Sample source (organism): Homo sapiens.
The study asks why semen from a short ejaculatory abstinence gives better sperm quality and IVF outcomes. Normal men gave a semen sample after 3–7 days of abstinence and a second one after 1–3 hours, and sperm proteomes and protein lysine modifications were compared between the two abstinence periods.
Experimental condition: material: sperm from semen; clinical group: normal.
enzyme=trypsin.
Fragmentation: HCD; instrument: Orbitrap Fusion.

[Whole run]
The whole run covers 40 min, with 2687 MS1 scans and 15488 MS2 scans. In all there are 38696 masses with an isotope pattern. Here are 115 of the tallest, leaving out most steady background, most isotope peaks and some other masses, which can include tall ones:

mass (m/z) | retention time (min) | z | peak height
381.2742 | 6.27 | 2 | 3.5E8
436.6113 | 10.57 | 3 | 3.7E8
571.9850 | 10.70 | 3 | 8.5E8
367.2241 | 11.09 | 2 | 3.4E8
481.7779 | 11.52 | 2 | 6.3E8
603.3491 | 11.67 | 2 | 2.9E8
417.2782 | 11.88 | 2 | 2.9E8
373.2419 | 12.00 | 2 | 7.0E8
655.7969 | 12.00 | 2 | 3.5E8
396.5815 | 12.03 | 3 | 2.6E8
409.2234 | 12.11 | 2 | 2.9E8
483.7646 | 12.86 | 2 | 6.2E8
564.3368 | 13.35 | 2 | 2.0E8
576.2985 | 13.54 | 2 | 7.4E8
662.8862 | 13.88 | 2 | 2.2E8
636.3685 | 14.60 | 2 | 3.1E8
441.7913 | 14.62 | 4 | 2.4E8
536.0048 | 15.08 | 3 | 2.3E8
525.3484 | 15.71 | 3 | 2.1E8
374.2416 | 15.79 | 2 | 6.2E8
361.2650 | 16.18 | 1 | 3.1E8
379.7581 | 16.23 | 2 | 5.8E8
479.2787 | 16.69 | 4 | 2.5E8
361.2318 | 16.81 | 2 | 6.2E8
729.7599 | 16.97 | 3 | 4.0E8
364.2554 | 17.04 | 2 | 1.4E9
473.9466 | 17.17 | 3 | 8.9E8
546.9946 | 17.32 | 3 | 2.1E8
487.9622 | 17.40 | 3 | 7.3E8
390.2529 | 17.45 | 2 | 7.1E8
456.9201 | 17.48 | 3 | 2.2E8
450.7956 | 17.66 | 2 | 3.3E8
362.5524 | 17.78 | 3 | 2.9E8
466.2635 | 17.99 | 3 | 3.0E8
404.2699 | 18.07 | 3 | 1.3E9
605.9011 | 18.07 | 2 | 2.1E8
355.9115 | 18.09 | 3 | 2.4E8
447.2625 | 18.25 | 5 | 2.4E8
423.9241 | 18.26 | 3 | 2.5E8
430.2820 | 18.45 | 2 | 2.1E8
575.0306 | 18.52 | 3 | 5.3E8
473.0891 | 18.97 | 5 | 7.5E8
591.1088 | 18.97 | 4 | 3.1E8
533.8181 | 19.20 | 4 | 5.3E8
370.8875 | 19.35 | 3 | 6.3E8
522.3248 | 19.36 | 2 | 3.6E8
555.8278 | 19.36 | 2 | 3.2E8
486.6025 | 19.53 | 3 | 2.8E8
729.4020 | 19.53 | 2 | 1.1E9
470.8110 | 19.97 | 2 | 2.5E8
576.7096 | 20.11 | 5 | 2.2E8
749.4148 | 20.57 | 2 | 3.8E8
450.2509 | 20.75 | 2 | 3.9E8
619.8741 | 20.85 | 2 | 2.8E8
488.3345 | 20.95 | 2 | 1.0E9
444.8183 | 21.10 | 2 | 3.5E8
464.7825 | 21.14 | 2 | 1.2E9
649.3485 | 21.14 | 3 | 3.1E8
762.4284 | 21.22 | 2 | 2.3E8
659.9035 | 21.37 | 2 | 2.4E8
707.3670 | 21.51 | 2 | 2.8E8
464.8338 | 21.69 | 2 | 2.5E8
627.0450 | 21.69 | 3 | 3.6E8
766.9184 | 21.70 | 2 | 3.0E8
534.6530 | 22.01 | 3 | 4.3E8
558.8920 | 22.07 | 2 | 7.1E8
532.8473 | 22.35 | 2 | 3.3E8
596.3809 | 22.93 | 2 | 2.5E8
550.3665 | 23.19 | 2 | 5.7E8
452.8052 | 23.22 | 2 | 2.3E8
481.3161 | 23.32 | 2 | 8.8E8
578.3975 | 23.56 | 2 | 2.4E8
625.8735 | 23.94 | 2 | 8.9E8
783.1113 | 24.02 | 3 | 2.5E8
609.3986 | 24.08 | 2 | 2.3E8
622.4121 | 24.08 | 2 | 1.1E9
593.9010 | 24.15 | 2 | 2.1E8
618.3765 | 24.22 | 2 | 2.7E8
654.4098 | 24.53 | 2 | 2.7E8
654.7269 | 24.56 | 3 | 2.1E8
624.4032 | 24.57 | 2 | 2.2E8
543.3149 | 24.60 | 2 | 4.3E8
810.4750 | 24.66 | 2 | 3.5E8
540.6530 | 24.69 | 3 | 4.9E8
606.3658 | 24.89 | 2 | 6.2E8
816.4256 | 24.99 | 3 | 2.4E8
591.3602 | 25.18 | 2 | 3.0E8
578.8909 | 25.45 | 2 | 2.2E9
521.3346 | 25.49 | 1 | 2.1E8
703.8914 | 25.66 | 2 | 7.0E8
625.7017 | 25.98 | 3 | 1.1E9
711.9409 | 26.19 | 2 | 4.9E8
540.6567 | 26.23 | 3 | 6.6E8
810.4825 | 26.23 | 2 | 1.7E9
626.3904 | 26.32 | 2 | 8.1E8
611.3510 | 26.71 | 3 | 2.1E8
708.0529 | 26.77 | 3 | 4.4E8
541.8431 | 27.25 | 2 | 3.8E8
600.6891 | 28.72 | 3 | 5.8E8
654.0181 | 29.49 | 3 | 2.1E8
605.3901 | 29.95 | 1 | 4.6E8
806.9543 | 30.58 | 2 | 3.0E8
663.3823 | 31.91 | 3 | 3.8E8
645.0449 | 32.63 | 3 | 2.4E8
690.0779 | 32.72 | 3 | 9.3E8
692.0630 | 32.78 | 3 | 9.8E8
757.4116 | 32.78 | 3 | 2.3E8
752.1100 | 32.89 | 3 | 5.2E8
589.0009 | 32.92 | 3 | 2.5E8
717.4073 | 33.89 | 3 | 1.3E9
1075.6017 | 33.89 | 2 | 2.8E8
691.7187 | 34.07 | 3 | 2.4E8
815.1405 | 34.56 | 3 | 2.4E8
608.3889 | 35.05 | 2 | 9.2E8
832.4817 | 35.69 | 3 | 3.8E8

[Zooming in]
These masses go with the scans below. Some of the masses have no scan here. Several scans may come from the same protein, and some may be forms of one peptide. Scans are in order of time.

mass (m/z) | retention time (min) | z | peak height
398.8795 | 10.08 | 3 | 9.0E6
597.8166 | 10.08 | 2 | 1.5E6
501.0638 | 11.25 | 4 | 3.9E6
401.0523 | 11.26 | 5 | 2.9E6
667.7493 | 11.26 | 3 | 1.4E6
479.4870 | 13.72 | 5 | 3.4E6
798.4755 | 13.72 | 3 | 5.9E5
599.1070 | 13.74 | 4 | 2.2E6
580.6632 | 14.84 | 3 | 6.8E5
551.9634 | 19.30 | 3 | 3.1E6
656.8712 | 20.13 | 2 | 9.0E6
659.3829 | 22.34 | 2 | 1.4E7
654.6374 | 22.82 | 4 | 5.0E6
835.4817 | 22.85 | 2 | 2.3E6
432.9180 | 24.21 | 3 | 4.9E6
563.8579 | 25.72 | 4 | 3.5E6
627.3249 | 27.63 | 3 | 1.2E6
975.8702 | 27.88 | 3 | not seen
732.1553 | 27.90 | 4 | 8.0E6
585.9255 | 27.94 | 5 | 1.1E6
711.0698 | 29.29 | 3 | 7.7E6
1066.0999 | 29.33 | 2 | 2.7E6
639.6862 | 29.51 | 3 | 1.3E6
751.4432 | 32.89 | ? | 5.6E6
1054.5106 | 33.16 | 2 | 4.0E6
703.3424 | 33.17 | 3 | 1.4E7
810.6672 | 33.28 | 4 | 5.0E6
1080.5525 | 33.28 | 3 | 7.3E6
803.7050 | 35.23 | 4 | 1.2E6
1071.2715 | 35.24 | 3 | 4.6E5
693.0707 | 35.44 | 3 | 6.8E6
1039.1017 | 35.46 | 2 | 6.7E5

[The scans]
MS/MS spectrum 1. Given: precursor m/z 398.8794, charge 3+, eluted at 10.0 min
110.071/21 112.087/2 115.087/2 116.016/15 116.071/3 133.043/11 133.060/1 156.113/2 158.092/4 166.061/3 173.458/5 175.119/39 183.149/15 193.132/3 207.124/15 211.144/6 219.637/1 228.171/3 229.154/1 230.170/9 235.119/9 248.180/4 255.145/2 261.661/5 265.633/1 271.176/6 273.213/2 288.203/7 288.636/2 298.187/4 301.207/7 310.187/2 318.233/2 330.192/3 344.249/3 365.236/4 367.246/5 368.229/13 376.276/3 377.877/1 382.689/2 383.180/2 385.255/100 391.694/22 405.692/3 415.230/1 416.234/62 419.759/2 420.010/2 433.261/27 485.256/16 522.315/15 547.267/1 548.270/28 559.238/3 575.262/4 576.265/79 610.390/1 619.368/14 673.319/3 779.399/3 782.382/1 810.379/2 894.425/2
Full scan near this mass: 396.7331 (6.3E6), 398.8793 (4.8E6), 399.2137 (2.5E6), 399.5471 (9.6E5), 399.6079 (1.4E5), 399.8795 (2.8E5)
Likeliest peptide: (+229.16)-ADC(+57.02)PHPIR
Confidence: firm, 99%
Matched peaks:
385.255: y3
576.265: b3
416.234: b2
175.119: y1
548.270: a3
110.071: imm H
207.124: PH-28 internal
522.315: y4
183.149: PI-28 internal
619.368: y5
368.229: y3-17
133.043: imm C(cam)
230.170: whole tag
235.119: PH internal
288.203: y2
301.207: b1
211.144: PI internal
271.176: y2-17
367.246: y3-18
261.661: y4^2
158.092: y1-17
193.132: y3^2
405.692: b5^2
673.319: b4
779.399: y6
894.425: y7
112.087: imm R-17
310.187: y5^2
273.213: a1
810.379: b5
782.382: a5

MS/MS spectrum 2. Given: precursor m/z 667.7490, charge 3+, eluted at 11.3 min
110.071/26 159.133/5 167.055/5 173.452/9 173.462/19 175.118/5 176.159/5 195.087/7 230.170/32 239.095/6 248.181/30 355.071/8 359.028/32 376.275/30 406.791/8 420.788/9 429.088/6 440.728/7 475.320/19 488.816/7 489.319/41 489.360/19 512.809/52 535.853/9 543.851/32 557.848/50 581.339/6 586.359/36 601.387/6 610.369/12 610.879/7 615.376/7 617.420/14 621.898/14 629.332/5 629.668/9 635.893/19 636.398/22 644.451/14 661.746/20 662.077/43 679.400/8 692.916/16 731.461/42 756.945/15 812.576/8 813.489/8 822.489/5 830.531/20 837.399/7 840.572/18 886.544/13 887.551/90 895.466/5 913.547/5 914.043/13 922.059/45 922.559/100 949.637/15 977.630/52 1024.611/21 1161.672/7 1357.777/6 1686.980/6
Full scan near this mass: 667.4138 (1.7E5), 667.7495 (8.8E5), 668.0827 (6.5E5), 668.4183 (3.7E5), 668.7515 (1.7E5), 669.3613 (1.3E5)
Likeliest peptide: (+229.16)-GK(+229.16)PVHHGVNQLK(+229.16)
Confidence: firm, 99%
Matched peaks:
887.551: y6
512.809: y7^2
977.630: b5
557.848: b6^2
662.077: prec-17^3
731.461: y4
489.319: b5^2
586.359: b7^2
230.170: whole tag
376.275: y1
110.071: imm H
636.398: b8^2+i
1024.611: y7
830.531: y5
661.746: prec-18^3
489.360: y2
635.893: b8^2
840.572: b4
692.916: b9^2
949.637: a5
756.945: b10^2
644.451: b2
617.420: y3
420.788: b4^2
679.400: y10^2
813.489: b11^2
812.576: a4
1161.672: y8
195.087: HG internal
581.339: y8^2

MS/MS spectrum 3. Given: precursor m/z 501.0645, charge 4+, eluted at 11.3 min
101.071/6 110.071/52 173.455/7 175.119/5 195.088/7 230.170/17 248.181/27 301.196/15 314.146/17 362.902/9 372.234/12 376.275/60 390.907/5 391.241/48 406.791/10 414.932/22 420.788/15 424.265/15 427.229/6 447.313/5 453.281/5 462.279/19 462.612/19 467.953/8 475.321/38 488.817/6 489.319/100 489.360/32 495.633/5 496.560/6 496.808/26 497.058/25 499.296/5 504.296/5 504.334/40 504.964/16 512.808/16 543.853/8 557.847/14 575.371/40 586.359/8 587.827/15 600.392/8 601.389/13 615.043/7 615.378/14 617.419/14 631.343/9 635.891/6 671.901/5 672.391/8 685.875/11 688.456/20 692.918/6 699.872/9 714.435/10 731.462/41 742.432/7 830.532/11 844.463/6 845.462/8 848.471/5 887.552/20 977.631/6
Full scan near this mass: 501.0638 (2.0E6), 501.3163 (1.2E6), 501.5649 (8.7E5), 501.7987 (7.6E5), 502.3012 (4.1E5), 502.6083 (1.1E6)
The same neutral mass as scan 2, at another charge and at about the same time. Shared peaks include that scan's b9^2, y1, y2, y3, y4, y5, y6 and y7^2.
Likeliest peptide: (+229.16)-GK(+229.16)PVHHGVNQLK(+229.16)
Confidence: firm, 99%
Matched peaks:
489.319: b5^2
376.275: y1
110.071: imm H
391.241: b7^3
731.462: y4
489.360: y2
496.808: prec-17^4
497.058: prec-17^4+i
887.552: y6
462.612: b9^3+i
462.279: b9^3
230.170: whole tag
504.964: b10^3
512.808: y7^2
420.788: b4^2
424.265: b8^3
617.419: y3
557.847: b6^2
372.234: b6^3
830.532: y5
714.435: y4-17
586.359: b7^2
600.392: y3-17
195.088: HG internal
692.918: b9^2
977.631: b5
101.071: imm Q
635.891: b8^2
496.560: prec-18^4
504.296: y7-17^2

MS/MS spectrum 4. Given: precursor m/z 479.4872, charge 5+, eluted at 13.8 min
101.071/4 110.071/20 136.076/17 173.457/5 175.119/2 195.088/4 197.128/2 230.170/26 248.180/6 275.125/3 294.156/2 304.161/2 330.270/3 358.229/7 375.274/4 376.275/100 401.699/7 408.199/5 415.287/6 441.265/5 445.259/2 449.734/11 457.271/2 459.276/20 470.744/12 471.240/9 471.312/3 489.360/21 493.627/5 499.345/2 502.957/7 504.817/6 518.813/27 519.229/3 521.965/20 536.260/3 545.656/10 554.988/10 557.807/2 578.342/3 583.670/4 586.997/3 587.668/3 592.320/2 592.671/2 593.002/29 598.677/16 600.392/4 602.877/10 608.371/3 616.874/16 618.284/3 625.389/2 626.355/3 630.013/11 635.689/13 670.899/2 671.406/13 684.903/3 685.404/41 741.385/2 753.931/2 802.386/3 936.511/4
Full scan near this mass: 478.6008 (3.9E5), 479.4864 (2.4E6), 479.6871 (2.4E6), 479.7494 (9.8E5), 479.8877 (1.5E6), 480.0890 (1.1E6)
Relative to scan 3, the neutral mass is about 392.17 Da heavier. The peaks in common include that scan's y1 and y2. Shifted by that mass, divided by the ion's charge: scan 3's b4^2 to 616.874 (b8^2 here), b5^2 to 685.404 (b9^2 here), b6^2 to 753.931 (b10^2 here), b6^3 to 502.957 (b10^3 here), b7^3 to 521.965 (b11^3 here).
Likeliest peptide: (+229.16)-GATYGK(+229.16)PVHHGVNQLK(+229.16)
Confidence: firm, 99%
Matched peaks:
376.275: y1
685.404: b9^2
593.002: b13^3
518.813: b6^2
230.170: whole tag
489.360: y2
459.276: b3
521.965: b11^3
110.071: imm H
136.076: imm Y
616.874: b8^2
635.689: b14^3
554.988: b12^3
358.229: b2
502.957: b10^3
415.287: GK(+229.16) internal
441.265: b3-18
408.199: HGVN internal
101.071: imm Q
600.392: y3-17
195.088: HG internal
275.125: HH internal
753.931: b10^2
197.128: PV internal
457.271: b9^3
294.156: HGV internal

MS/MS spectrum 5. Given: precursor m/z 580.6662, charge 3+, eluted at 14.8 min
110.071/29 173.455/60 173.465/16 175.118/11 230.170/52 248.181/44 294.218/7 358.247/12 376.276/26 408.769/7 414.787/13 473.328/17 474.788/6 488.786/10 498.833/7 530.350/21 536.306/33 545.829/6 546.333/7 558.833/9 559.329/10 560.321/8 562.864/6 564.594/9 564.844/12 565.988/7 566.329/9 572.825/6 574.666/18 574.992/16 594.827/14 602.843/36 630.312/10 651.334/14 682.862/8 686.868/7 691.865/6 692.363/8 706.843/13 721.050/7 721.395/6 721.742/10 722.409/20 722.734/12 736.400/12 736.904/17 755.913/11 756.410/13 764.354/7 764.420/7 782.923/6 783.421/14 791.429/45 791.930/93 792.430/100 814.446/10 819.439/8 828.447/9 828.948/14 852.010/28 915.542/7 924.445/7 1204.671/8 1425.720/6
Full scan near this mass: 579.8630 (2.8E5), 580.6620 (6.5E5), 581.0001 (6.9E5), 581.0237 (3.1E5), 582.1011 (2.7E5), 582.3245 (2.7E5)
Likeliest peptide: (+229.16)-K(+229.16)QTC(+57.02)LDC(+57.02)K(+229.16)
Confidence: firm, 99%
Matched peaks:
230.170: whole tag
602.843: b6^2
536.306: y2
376.276: y1
574.666: prec-18^3
574.992: prec-17^3
651.334: y3
358.247: b2^2
488.786: b4^2
682.862: b7^2
1204.671: b6
294.218: b1^2
408.769: b3^2
764.420: y4
924.445: y5

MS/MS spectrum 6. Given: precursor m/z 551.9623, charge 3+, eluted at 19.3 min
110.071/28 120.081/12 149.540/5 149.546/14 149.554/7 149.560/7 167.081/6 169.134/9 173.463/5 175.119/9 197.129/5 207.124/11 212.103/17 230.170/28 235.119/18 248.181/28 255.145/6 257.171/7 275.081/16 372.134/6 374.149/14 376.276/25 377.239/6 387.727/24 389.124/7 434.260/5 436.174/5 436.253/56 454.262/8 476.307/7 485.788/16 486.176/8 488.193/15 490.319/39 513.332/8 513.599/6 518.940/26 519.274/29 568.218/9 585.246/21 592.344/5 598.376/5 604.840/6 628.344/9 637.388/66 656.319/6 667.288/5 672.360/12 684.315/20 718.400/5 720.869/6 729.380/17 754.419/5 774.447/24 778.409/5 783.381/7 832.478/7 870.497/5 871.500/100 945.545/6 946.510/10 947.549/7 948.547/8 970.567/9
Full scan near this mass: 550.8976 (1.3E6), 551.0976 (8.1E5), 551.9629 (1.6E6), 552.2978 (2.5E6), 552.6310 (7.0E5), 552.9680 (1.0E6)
Likeliest peptide: VPNC(+57.02)NVVPHFNK(+229.16)
Confidence: firm, 99%
Matched peaks:
871.500: y5
637.388: y3
436.253: y5^2
490.319: y2
519.274: y11^3+i
230.170: whole tag
110.071: imm H
518.940: y11^3
376.276: y1
387.727: y4^2
774.447: y4
585.246: b5
684.315: b6
235.119: PH internal
729.380: y10^2
212.103: PN internal
275.081: NC(+57.02) internal
485.788: y6^2
488.193: NC(+57.02)NV internal
374.149: C(+57.02)NV internal
672.360: y9^2
120.081: imm F
207.124: PH-28 internal
169.134: a2
970.567: y6
568.218: b5-17
486.176: PNC(+57.02)N internal
389.124: NC(+57.02)N internal
783.381: b7
372.134: PNC(+57.02) internal
656.319: a6
720.869: y10-17^2
667.288: b6-17
197.129: b2
592.344: y8^2

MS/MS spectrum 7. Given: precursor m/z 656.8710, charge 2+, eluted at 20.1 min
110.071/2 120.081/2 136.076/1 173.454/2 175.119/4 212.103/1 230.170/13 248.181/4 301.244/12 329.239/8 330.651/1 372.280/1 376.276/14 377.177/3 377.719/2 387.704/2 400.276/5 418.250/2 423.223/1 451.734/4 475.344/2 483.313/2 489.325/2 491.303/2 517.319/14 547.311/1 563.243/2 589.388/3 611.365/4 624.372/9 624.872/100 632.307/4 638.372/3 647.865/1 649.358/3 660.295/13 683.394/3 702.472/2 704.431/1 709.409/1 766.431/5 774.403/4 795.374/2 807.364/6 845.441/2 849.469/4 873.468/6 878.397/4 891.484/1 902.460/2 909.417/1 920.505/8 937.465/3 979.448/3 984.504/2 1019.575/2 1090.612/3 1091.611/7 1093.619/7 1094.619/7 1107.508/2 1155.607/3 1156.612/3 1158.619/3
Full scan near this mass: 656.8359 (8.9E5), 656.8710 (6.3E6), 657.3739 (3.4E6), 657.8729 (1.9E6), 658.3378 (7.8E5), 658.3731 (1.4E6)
Likeliest peptide: (+229.16)-VAM(+15.99)GAFDK(+229.16)
Confidence: firm, 99%
Matched peaks:
624.872: prec-64^2
376.276: y1
230.170: whole tag
301.244: a1
920.505: y7-64
329.239: b1
873.468: b7-64
766.431: y5
400.276: b2
849.469: y6-64
937.465: b7
638.372: y3
984.504: y7
483.313: b3-64
491.303: y2
120.081: imm F
372.280: a2
709.409: y4
647.865: prec-18^2
547.311: b3

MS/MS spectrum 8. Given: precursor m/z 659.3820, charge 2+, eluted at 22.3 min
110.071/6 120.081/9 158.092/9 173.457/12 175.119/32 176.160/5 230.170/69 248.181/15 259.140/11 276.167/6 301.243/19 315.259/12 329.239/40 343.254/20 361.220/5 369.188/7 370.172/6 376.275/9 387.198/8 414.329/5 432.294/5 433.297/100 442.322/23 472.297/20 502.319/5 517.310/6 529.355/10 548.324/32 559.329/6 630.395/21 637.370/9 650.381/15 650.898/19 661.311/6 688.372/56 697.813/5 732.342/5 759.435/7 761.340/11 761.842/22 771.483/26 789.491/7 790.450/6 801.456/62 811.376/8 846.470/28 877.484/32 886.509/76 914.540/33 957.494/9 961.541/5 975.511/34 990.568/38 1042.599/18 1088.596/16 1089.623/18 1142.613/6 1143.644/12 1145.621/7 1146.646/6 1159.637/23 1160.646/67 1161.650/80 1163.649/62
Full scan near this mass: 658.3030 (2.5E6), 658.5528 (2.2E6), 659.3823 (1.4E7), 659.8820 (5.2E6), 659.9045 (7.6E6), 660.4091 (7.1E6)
Likeliest peptide: (+229.16)-LESEIIQTR
Confidence: firm, 99%
Matched peaks:
230.170: whole tag
801.456: b5
688.372: b4
975.511: y8
914.540: b6
175.119: y1
846.470: y7
630.395: y5
472.297: b2
343.254: b1
1042.599: b7
650.381: prec-18^2
1143.644: b8
315.259: a1
259.140: y2-17
957.494: y8-18
158.092: y1-17
387.198: y3-17
759.435: y6
276.167: y2
559.329: b3
517.310: y4

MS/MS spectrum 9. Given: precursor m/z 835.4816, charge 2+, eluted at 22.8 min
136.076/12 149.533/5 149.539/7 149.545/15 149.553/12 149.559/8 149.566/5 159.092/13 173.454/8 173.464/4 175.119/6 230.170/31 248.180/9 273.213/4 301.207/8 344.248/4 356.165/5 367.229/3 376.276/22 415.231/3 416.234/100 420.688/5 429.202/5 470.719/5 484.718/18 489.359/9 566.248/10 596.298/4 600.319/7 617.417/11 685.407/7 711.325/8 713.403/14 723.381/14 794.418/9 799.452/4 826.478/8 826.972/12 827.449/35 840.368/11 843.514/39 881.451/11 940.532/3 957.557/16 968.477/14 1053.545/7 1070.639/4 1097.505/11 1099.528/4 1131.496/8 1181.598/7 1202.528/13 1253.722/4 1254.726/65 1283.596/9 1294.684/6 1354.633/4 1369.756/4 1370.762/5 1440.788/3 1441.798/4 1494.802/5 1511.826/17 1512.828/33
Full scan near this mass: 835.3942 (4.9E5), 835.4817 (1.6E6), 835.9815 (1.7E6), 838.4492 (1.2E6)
Likeliest peptide: (+229.16)-ADPSLNPEQLK(+229.16)
Confidence: firm, 99%
Matched peaks:
416.234: b2
1254.726: y9
843.514: y5
827.449: b6
230.170: whole tag
376.276: y1
957.557: y6
713.403: b5
826.972: prec-17^2
617.417: y3
489.359: y2
301.207: b1
826.478: prec-18^2
685.407: a5
1181.598: b9
1053.545: b8
600.319: b4
1294.684: b10
1370.762: y10+i
1369.756: y10
273.213: a1
799.452: a6
1070.639: y7
940.532: y6-17

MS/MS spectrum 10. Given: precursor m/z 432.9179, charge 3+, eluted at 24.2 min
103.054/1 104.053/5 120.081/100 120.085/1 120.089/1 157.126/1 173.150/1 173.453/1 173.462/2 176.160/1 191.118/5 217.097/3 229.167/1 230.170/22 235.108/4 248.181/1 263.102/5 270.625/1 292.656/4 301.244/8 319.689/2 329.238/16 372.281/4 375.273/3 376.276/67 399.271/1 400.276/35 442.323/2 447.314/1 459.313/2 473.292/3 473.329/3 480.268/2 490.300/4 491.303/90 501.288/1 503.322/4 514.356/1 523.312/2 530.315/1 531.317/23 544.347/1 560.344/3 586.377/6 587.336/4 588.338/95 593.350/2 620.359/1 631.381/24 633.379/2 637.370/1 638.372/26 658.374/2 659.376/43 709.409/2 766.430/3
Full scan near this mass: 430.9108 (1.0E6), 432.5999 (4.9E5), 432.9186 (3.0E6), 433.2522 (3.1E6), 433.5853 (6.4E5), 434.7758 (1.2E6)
Relative to scan 7, this peptide measures about 16.00 Da lighter. The peaks in common include scan 7's b1, b2, y1, y2, y3, y4 and y5. Shifted by that mass: that scan's b3 to 531.317.
Likeliest peptide: (+229.16)-VAMGAFDK(+229.16)
Confidence: firm, 99%
Matched peaks:
120.081: imm F
588.338: b4
491.303: y2
376.276: y1
659.376: b5
400.276: b2
638.372: y3
631.381: a5
531.317: b3
230.170: whole tag
329.238: b1
301.244: a1
263.102: FD internal
104.053: imm M
503.322: a3
235.108: FD-28 internal
372.281: a2
560.344: a4
766.430: y5
473.292: y2-18
709.409: y4
319.689: y3^2
620.359: y3-18

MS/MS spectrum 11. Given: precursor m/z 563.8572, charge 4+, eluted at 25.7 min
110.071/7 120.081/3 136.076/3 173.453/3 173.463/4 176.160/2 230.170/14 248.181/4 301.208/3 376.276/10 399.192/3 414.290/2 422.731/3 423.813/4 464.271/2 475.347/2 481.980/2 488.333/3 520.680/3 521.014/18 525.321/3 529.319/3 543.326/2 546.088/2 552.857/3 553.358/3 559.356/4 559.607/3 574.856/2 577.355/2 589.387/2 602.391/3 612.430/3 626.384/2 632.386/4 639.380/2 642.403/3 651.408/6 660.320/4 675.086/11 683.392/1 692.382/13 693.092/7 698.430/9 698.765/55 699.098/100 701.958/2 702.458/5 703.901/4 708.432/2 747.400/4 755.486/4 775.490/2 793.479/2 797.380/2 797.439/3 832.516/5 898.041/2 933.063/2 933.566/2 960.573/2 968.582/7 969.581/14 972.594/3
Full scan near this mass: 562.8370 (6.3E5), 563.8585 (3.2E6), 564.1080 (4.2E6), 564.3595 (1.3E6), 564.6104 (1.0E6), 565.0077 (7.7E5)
Likeliest peptide: (+229.16)-AYIN(+0.98)K(+229.16)VEELK(+229.16)K(+229.16)
Confidence: firm, 99%
Matched peaks:
521.014: y7^3
230.170: whole tag
692.382: b4
376.276: y1
651.408: y10^3
703.901: b8^2
559.356: y8^3
423.813: y3^2
301.208: b1
488.333: y4^2
136.076: imm Y
525.321: b5^2
553.358: y5^2+i
602.391: y6^2
552.857: y5^2
464.271: b2
626.384: b10^3
577.355: b3
574.856: b6^2
639.380: b7^2

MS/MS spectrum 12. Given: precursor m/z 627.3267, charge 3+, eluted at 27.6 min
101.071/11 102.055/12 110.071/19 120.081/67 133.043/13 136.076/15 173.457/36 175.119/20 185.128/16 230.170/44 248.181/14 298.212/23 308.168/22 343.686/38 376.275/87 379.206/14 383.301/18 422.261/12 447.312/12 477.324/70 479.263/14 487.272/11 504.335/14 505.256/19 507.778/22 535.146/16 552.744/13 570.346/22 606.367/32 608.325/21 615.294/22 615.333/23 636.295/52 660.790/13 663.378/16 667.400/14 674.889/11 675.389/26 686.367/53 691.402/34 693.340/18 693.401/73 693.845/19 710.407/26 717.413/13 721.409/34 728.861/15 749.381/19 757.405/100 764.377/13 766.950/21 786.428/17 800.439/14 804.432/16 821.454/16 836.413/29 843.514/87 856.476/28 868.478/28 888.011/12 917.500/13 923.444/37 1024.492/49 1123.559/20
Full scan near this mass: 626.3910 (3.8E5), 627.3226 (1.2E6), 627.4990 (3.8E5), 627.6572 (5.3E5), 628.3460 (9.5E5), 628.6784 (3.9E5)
Likeliest peptide: (+229.16)-EQQAAVTSSIMQAMR
Confidence: firm, 99%
Matched peaks:
757.405: b5
686.367: b4
636.295: y5
1024.492: y9
230.170: whole tag
923.444: y8
836.413: y7
856.476: b6
615.333: b3
175.119: y1
1123.559: y10
505.256: y4
749.381: y6
102.055: imm E
487.272: b2
101.071: imm Q

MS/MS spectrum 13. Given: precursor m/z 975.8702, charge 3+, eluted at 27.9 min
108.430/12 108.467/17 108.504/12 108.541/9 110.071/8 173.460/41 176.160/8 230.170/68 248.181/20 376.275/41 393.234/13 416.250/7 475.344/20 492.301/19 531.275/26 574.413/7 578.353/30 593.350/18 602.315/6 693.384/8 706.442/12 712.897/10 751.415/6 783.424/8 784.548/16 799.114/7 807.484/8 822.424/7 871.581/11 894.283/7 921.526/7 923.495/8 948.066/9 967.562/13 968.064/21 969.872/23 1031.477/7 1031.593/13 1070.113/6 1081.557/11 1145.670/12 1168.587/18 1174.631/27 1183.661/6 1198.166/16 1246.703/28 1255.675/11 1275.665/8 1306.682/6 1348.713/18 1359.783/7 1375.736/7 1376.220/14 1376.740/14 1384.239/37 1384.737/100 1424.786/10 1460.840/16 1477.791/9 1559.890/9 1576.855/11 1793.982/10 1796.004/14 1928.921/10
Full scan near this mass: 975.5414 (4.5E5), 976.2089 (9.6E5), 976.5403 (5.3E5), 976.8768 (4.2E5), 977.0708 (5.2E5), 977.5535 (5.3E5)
Likeliest peptide: (+229.16)-WDAWNELK(+229.16)GTSK(+229.16)EDAMK(+229.16)
Confidence: firm, 99%
Matched peaks:
230.170: whole tag
376.275: y1
578.353: y3
1174.631: b14^2
531.275: b2
969.872: prec-18^3
1198.166: y15^2
1255.675: y16^2
1424.786: y9
712.897: y9^2
948.066: y11^2
1275.665: b16^2
693.384: y4
1031.477: b6
416.250: b1
799.114: y15^3
822.424: y5
602.315: b3
751.415: b8^2

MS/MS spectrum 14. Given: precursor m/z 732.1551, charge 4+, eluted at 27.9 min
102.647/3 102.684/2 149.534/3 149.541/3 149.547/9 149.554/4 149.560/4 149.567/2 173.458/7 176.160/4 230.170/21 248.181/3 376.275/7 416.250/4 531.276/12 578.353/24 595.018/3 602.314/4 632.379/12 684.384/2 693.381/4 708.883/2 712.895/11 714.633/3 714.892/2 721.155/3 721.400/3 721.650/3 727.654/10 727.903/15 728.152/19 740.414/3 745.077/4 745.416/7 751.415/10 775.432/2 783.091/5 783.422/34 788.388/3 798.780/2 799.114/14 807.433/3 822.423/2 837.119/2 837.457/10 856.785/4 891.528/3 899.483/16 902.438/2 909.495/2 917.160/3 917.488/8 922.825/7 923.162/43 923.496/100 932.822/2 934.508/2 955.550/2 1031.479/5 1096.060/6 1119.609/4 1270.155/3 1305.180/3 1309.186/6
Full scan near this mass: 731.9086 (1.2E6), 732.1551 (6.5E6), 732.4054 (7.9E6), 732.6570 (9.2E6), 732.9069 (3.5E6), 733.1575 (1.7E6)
The same neutral mass as scan 13, in a different charge state and at about the same time. The peaks in common include scan 13's b6, b8^2, y1, y3, y4, y5, y9^2 and y15^3.
Likeliest peptide: (+229.16)-WDAWNELK(+229.16)GTSK(+229.16)EDAMK(+229.16)
Confidence: firm, 99%
Matched peaks:
783.422: b14^3
578.353: y3
230.170: whole tag
728.152: prec-17^4+i
727.903: prec-17^4
799.114: y15^3
632.379: y11^3
531.276: b2
712.895: y9^2
751.415: b8^2
837.457: y16^3
727.654: prec-18^4
745.416: b13^3+i
376.275: y1
1031.479: b6
693.381: y4
416.250: b1
602.314: b3
745.077: b13^3
891.528: y10^2
788.388: b4
684.384: y8^2
822.423: y5
902.438: b5
775.432: y14^3

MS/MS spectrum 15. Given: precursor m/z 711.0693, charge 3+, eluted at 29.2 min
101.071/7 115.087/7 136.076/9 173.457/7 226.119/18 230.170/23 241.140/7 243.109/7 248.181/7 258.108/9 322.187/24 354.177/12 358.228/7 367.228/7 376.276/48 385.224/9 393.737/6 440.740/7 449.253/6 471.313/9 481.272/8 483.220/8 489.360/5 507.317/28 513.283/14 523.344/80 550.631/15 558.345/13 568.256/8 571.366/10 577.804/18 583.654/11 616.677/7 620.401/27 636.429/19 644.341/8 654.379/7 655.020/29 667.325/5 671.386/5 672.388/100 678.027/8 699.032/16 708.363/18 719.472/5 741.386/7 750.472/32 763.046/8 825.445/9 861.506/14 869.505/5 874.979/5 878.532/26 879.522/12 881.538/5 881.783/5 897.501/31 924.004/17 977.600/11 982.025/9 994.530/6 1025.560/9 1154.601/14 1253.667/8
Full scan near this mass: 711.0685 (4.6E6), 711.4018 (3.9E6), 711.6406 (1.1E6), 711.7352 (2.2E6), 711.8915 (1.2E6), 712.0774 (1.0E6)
Likeliest peptide: (+229.16)-QLSNPQQEVQNIFK(+229.16)
Confidence: firm, 99%
Matched peaks:
672.388: b4
523.344: y2
376.276: y1
750.472: y4
897.501: b6
878.532: y5
230.170: whole tag
636.429: y3
226.119: PQ internal
1154.601: b8
861.506: y5-17
558.345: b3
354.177: PQQ internal
977.600: y6
258.108: QE internal
471.313: b2
1025.560: b7
1253.667: b9
483.220: PQQE internal
358.228: b1
367.228: y4-17^2
101.071: imm Q
243.109: QN internal
654.379: b4-18
869.505: a6

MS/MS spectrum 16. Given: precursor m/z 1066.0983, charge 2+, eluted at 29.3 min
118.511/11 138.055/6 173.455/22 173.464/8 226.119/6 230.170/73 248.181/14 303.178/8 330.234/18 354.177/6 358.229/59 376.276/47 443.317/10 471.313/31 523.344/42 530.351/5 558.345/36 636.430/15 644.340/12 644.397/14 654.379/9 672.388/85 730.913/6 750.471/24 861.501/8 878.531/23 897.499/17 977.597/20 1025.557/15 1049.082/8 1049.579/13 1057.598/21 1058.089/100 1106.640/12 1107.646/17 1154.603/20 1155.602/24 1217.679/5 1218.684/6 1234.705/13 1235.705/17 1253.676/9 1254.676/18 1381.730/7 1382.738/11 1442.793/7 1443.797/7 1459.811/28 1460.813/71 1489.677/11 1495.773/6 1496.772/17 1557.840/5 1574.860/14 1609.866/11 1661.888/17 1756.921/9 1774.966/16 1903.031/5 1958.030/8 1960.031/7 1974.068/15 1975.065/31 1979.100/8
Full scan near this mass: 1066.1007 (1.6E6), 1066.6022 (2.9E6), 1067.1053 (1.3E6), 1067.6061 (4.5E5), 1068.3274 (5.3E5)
The same neutral mass as scan 15, in a different charge state and at about the same time. The peaks in common include that scan's b8, b9, y1, y2, y3, y4, y5 and y6.
Likeliest peptide: (+229.16)-QLSNPQQEVQNIFK(+229.16)
Confidence: firm, 99%
Matched peaks:
672.388: b4
230.170: whole tag
358.229: b1
376.276: y1
523.344: y2
558.345: b3
471.313: b2
1459.811: y10
750.471: y4
1155.602: b8+i
878.531: y5
1154.603: b8
977.597: y6
330.234: a1
897.499: b6
1235.705: y8+i
636.430: y3
1025.557: b7
644.397: a4
1234.705: y8
1106.640: y7
443.317: a2
1253.676: b9
654.379: b4-18
861.501: y5-17
1443.797: y10-17+i
1442.793: y10-17
1381.730: b10
226.119: PQ internal
354.177: PQQ internal
1495.773: b11
1218.684: y8-17+i
1217.679: y8-17
530.351: a3

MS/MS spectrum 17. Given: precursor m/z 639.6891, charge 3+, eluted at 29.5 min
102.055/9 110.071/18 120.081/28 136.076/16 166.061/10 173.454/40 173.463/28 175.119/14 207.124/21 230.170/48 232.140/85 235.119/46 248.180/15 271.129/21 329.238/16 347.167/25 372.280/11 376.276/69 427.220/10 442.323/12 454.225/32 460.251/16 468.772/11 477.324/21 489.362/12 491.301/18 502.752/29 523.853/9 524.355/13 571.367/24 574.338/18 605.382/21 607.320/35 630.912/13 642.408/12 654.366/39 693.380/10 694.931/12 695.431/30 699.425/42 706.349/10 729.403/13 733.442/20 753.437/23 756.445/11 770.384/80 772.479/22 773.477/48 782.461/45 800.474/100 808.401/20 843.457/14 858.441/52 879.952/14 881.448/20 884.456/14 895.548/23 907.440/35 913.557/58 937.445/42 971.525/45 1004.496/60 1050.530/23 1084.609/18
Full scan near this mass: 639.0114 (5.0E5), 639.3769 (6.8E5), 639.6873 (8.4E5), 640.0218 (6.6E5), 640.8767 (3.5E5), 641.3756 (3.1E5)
Likeliest peptide: (+229.16)-VLEAGTLPHYFLN(+0.98)GR
Confidence: firm, 99%
Matched peaks:
800.474: b6
232.140: y2
770.384: y6
1004.496: y8
913.557: b7
230.170: whole tag
235.119: PH internal
782.461: b6-18
699.425: b5
907.440: y7
607.320: y5
454.225: y7^2
502.752: y8^2
120.081: imm F
347.167: y3
571.367: b3
895.548: b7-18
772.479: a6
207.124: PH-28 internal
574.338: b9^2
110.071: imm H
136.076: imm Y
460.251: y4
329.238: b1
175.119: y1
843.457: b13^2
729.403: b11^2
442.323: b2
642.408: b4
102.055: imm E

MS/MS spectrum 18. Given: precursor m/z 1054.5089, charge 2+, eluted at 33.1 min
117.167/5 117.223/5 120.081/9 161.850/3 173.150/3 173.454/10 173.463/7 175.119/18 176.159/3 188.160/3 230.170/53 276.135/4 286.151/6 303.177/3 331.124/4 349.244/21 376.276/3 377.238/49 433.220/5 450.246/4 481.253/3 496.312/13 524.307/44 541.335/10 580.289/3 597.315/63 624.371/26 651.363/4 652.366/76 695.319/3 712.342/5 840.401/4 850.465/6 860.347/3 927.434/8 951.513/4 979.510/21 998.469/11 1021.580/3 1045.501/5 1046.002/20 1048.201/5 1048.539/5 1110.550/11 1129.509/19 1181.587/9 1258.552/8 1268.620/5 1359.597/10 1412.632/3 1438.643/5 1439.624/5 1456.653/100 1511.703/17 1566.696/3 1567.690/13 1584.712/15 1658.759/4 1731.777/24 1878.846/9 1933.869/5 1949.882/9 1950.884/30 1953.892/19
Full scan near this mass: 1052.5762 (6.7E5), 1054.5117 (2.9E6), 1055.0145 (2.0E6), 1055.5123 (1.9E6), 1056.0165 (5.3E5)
Likeliest peptide: (+229.16)-FFQPTEMASQDFFQR
Confidence: firm, 99%
Matched peaks:
1456.653: y12
652.366: b3
597.315: y4
230.170: whole tag
377.238: b1
524.307: b2
624.371: a3
1731.777: y14
349.244: a1
979.510: b6
1046.002: prec-17^2
1129.509: y9
175.119: y1
1511.703: b11
1584.712: y13
1567.690: y13-17
496.312: a2
998.469: y8
1110.550: b7
1359.597: y11
120.081: imm F
1181.587: b8
927.434: y7
1258.552: y10
850.465: b5
286.151: y2-17
1045.501: prec-18^2
712.342: y5
1268.620: b9
1439.624: y12-17
433.220: y3-17
1438.643: y12-18
1658.759: b12
450.246: y3
331.124: SQD internal
951.513: a6
840.401: y6
276.135: FQ internal
580.289: y4-17
1566.696: y13-18
695.319: y5-17
303.177: y2

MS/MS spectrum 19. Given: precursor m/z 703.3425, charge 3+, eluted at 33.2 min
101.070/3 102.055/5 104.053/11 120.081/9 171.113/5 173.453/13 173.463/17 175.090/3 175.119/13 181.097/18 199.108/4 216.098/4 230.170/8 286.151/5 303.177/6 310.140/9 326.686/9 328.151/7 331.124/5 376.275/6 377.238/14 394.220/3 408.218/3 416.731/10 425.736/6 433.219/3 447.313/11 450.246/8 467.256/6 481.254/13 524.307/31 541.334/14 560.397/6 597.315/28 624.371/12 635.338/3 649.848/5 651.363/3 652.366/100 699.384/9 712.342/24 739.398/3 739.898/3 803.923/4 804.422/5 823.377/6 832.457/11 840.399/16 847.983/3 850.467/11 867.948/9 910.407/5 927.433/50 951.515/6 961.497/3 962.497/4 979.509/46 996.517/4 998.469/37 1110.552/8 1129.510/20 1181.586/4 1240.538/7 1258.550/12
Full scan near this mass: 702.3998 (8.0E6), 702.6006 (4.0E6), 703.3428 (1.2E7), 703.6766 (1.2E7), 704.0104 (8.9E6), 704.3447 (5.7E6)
Same neutral mass as scan 18, in a different charge state and at about the same time. Shared peaks include that scan's y3, y4, y5, y6, y7, y8, y9 and y10.
Likeliest peptide: (+229.16)-FFQPTEMASQDFFQR
Confidence: firm, 99%
Matched peaks:
652.366: b3
927.433: y7
979.509: b6
998.469: y8
524.307: b2
597.315: y4
712.342: y5
1129.510: y9
181.097: PT-18 internal
840.399: y6
377.238: b1
175.119: y1
624.371: a3
1258.550: y10
832.457: b5-18
104.053: imm M
850.467: b5
310.140: PTE-18 internal
120.081: imm F
1110.552: b7
450.246: y3
230.170: whole tag
1240.538: y10-18
328.151: PTE internal
951.515: a6
303.177: y2
823.377: y6-17
286.151: y2-17
331.124: SQD internal
102.055: imm E
171.113: PT-28 internal
910.407: y7-17
199.108: PT internal
216.098: SQ internal
1181.586: b8
635.338: b3-17
101.070: imm Q
433.219: y3-17
961.497: b6-18

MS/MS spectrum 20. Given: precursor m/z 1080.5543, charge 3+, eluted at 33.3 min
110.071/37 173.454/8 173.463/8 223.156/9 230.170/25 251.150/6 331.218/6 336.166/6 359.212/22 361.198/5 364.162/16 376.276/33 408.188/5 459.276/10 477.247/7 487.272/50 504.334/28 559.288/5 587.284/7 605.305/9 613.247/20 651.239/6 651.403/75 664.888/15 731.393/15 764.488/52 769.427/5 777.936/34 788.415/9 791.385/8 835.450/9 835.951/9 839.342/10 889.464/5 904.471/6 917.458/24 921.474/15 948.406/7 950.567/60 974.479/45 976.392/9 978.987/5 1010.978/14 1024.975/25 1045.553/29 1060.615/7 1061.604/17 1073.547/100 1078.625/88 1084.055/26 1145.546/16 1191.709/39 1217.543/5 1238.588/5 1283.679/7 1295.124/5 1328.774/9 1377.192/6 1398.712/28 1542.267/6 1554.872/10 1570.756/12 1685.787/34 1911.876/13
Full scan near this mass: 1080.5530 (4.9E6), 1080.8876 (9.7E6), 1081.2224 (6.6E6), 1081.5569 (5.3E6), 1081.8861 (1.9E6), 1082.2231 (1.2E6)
Likeliest peptide: (+229.16)-EQPFGEGVPLDGDDPEHIQWIFQK(+229.16)
Confidence: firm, 99%
Matched peaks:
1073.547: b8
1078.625: y6
651.403: y3
950.567: y5
764.488: y4
487.272: b2
974.479: b7
1191.709: y7
110.071: imm H
777.936: y10^2
1685.787: b14
376.276: y1
1045.553: a8
504.334: y2
1398.712: b11
1084.055: y16^2
1024.975: b17^2
230.170: whole tag
917.458: b6
359.212: b1
613.247: PLDGDD internal
1061.604: y6-17
364.162: PEH internal
1145.546: b19^2
664.888: y8^2
731.393: b4
921.474: y13^2
1911.876: b16
1570.756: b13
1554.872: y10
459.276: a2
835.951: y11^2+i
605.305: PEHIQ internal
788.415: b5
1328.774: y8
223.156: HI-28 internal
835.450: y11^2
791.385: PEHIQW internal
477.247: PEHI internal
1283.679: b10
587.284: PFGEGV internal
251.150: HI internal
1377.192: y22^2
331.218: a1
978.987: y14^2
889.464: a6
1295.124: b21^2
769.427: y10-17^2
1238.588: b20^2

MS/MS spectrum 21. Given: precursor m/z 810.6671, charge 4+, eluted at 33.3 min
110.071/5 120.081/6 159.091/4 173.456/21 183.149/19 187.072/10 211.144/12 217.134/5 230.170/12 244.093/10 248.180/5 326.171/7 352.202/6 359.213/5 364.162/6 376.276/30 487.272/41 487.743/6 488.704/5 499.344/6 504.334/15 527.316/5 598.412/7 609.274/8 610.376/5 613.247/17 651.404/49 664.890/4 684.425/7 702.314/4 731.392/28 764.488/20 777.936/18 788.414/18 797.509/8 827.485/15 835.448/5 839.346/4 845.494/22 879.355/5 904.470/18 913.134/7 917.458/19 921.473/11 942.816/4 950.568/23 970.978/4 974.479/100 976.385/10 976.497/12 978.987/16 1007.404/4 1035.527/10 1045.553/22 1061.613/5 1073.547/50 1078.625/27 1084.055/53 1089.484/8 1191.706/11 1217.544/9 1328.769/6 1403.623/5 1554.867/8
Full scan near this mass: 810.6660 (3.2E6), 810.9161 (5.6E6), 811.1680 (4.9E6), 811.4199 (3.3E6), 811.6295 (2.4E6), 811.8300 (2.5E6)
The same neutral mass as scan 20, in a different charge state and at about the same time. The peaks in common include scan 20's y8, y8^2, y10, y10^2, y11^2, y13^2, y14^2 and y16^2.
Likeliest peptide: (+229.16)-EQPFGEGVPLDGDDPEHIQWIFQK(+229.16)
Confidence: firm, 99%
Matched peaks:
974.479: b7
1084.055: y16^2
1073.547: b8
651.404: y3
487.272: b2
376.276: y1
731.392: b4
1078.625: y6
950.568: y5
1045.553: a8
764.488: y4
183.149: PL-28 internal
917.458: b6
777.936: y10^2
788.414: b5
613.247: PLDGDD internal
978.987: y14^2
504.334: y2
230.170: whole tag
211.144: PL internal
1191.706: y7
921.473: y13^2
187.072: GE internal
244.093: GEG internal
1035.527: y15^2
1554.867: y10
326.171: PLD internal
1328.769: y8
364.162: PEH internal
120.081: imm F
110.071: imm H
359.213: b1
835.448: y11^2
159.091: imm W
664.890: y8^2

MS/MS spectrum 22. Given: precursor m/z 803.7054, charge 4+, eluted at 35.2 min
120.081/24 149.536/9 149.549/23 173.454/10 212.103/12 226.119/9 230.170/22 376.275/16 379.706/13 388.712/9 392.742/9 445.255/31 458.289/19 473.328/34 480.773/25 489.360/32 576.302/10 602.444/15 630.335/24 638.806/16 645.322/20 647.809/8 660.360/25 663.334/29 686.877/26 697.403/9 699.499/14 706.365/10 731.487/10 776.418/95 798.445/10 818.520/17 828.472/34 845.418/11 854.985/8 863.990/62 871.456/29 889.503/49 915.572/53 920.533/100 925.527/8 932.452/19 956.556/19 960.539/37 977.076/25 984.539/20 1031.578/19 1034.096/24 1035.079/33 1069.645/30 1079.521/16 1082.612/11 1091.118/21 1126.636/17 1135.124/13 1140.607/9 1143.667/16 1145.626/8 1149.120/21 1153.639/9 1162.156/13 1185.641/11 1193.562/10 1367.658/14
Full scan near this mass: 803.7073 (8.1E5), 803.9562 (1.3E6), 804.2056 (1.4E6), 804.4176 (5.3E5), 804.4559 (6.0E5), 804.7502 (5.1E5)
Likeliest peptide: (+229.16)-NTMSLLAANNLLAGLRGEPMPSELK(+229.16)L
Confidence: firm, 99%
Matched peaks:
920.533: y15^2
776.418: b5
863.990: y14^2
915.572: y6
889.503: b6
960.539: b7
828.472: y13^2
1035.079: b18^2
489.360: y2
663.334: b4
977.076: y16^2
1034.096: y17^2
230.170: whole tag
1149.120: b20^2
1091.118: y18^2
645.322: b4-18
458.289: y6^2
1031.578: b8
1126.636: y19^2
818.520: y5
1143.667: y8
602.444: y3
1162.156: y20^2
1082.612: y18-17^2
731.487: y4
576.302: b3
1153.639: y20-17^2
1140.607: b20-17^2
1145.626: b9
854.985: y14-18^2

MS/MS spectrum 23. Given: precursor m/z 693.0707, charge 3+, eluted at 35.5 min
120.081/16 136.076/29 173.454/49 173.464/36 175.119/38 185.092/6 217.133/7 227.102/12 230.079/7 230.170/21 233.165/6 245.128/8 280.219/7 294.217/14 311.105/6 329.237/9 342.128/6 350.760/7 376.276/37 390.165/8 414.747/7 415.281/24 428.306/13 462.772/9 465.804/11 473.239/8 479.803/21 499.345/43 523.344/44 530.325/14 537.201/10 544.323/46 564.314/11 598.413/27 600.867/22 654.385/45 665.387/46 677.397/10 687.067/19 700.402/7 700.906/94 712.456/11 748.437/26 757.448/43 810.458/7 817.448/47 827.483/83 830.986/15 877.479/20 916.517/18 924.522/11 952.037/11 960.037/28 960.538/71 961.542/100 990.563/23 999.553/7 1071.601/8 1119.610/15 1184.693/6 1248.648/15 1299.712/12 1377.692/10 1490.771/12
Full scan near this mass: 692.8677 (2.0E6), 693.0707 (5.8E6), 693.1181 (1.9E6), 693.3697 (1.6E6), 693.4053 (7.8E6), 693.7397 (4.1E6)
Likeliest peptide: (+229.16)-K(+229.16)IEEELEALFLER
Confidence: firm, 99%
Matched peaks:
700.906: b8^2
544.323: b5^2
665.387: b7^2
757.448: b9^2
175.119: y1
748.437: y6
415.281: b3^2
990.563: y8
600.867: b6^2
479.803: b4^2
230.170: whole tag
877.479: y7
687.067: prec-18^3
120.081: imm F
1248.648: y10
1119.610: y9
830.986: b10^2
294.217: b1^2
1490.771: y12
952.037: b12^2
564.314: y4
1377.692: y11
677.397: y5
350.760: b2^2

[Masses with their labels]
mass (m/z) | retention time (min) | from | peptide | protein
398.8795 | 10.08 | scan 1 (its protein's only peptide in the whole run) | (+229.16)-ADC(+57.02)PHPIR | TRAPPC11 (rests on one peptide)
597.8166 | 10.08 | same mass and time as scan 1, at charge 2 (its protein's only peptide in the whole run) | (+229.16)-ADC(+57.02)PHPIR | TRAPPC11 (rests on one peptide)
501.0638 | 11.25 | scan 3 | (+229.16)-GK(+229.16)PVHHGVNQLK(+229.16) | RPL15
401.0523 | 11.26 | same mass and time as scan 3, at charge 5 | (+229.16)-GK(+229.16)PVHHGVNQLK(+229.16) | RPL15
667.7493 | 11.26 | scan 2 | (+229.16)-GK(+229.16)PVHHGVNQLK(+229.16) | RPL15
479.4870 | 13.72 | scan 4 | (+229.16)-GATYGK(+229.16)PVHHGVNQLK(+229.16) | RPL15
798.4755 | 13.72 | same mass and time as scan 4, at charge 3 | (+229.16)-GATYGK(+229.16)PVHHGVNQLK(+229.16) | RPL15
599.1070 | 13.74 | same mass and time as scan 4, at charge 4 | (+229.16)-GATYGK(+229.16)PVHHGVNQLK(+229.16) | RPL15
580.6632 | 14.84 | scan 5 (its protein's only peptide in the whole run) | (+229.16)-K(+229.16)QTC(+57.02)LDC(+57.02)K(+229.16) | RFFL (rests on one peptide)
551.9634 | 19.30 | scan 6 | VPNC(+57.02)NVVPHFNK(+229.16) | UBA3
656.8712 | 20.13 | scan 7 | (+229.16)-VAM(+15.99)GAFDK(+229.16) | ACADM
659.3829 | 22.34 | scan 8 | (+229.16)-LESEIIQTR | TMCO5A
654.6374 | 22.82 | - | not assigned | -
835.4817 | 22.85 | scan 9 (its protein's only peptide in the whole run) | (+229.16)-ADPSLNPEQLK(+229.16) | PACSIN2 (rests on one peptide)
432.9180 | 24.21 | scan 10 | (+229.16)-VAMGAFDK(+229.16) | ACADM
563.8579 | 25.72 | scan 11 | (+229.16)-AYIN(+0.98)K(+229.16)VEELK(+229.16)K(+229.16) | DBI
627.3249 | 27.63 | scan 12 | (+229.16)-EQQAAVTSSIMQAMR | EDC4
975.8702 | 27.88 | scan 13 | (+229.16)-WDAWNELK(+229.16)GTSK(+229.16)EDAMK(+229.16) | DBI
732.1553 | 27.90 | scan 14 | (+229.16)-WDAWNELK(+229.16)GTSK(+229.16)EDAMK(+229.16) | DBI
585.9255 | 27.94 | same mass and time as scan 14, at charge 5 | (+229.16)-WDAWNELK(+229.16)GTSK(+229.16)EDAMK(+229.16) | DBI
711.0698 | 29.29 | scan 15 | (+229.16)-QLSNPQQEVQNIFK(+229.16) | AP2A2
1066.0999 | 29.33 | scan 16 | (+229.16)-QLSNPQQEVQNIFK(+229.16) | AP2A2
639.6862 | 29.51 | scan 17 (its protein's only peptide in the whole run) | (+229.16)-VLEAGTLPHYFLN(+0.98)GR | TMEM102 (rests on one peptide)
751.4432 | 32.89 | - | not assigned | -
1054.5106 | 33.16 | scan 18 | (+229.16)-FFQPTEMASQDFFQR | AP2A2
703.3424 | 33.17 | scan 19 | (+229.16)-FFQPTEMASQDFFQR | AP2A2
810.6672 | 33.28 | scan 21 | (+229.16)-EQPFGEGVPLDGDDPEHIQWIFQK(+229.16) | UBA3
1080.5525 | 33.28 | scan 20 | (+229.16)-EQPFGEGVPLDGDDPEHIQWIFQK(+229.16) | UBA3
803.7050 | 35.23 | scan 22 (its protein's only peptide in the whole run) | (+229.16)-NTMSLLAANNLLAGLRGEPMPSELK(+229.16)L | GRHPR (rests on one peptide)
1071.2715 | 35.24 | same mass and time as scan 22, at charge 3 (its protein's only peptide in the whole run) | (+229.16)-NTMSLLAANNLLAGLRGEPMPSELK(+229.16)L | GRHPR (rests on one peptide)
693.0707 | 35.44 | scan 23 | (+229.16)-K(+229.16)IEEELEALFLER | TMCO5A
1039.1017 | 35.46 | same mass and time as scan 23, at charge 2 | (+229.16)-K(+229.16)IEEELEALFLER | TMCO5A

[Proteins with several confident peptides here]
- Scans 2, 3 and 4: 2 peptides of Large ribosomal subunit protein eL15 (RPL15, P61313). These scans cover residues 78-93 of its 204 residues.
- Scans 6, 20 and 21: 2 peptides of NEDD8-activating enzyme E1 catalytic subunit (UBA3, Q8TBC4). These scans cover residues 136-147 and 261-284 of its 463 residues.
- Scans 8 and 23: 2 peptides of Transmembrane and coiled-coil domain-containing protein 5A (TMCO5A, Q8N6Q1). These scans cover residues 48-56 and 176-188 of its 288 residues.
- Scans 11, 13 and 14: 2 peptides of Acyl-CoA-binding protein (DBI, P07108). These scans cover residues 56-83 of its 87 residues.
- Scans 15, 16, 18 and 19: 2 peptides of AP-2 complex subunit alpha-2 (AP2A2, O94973). These scans cover residues 826-840 and 843-856 of its 939 residues.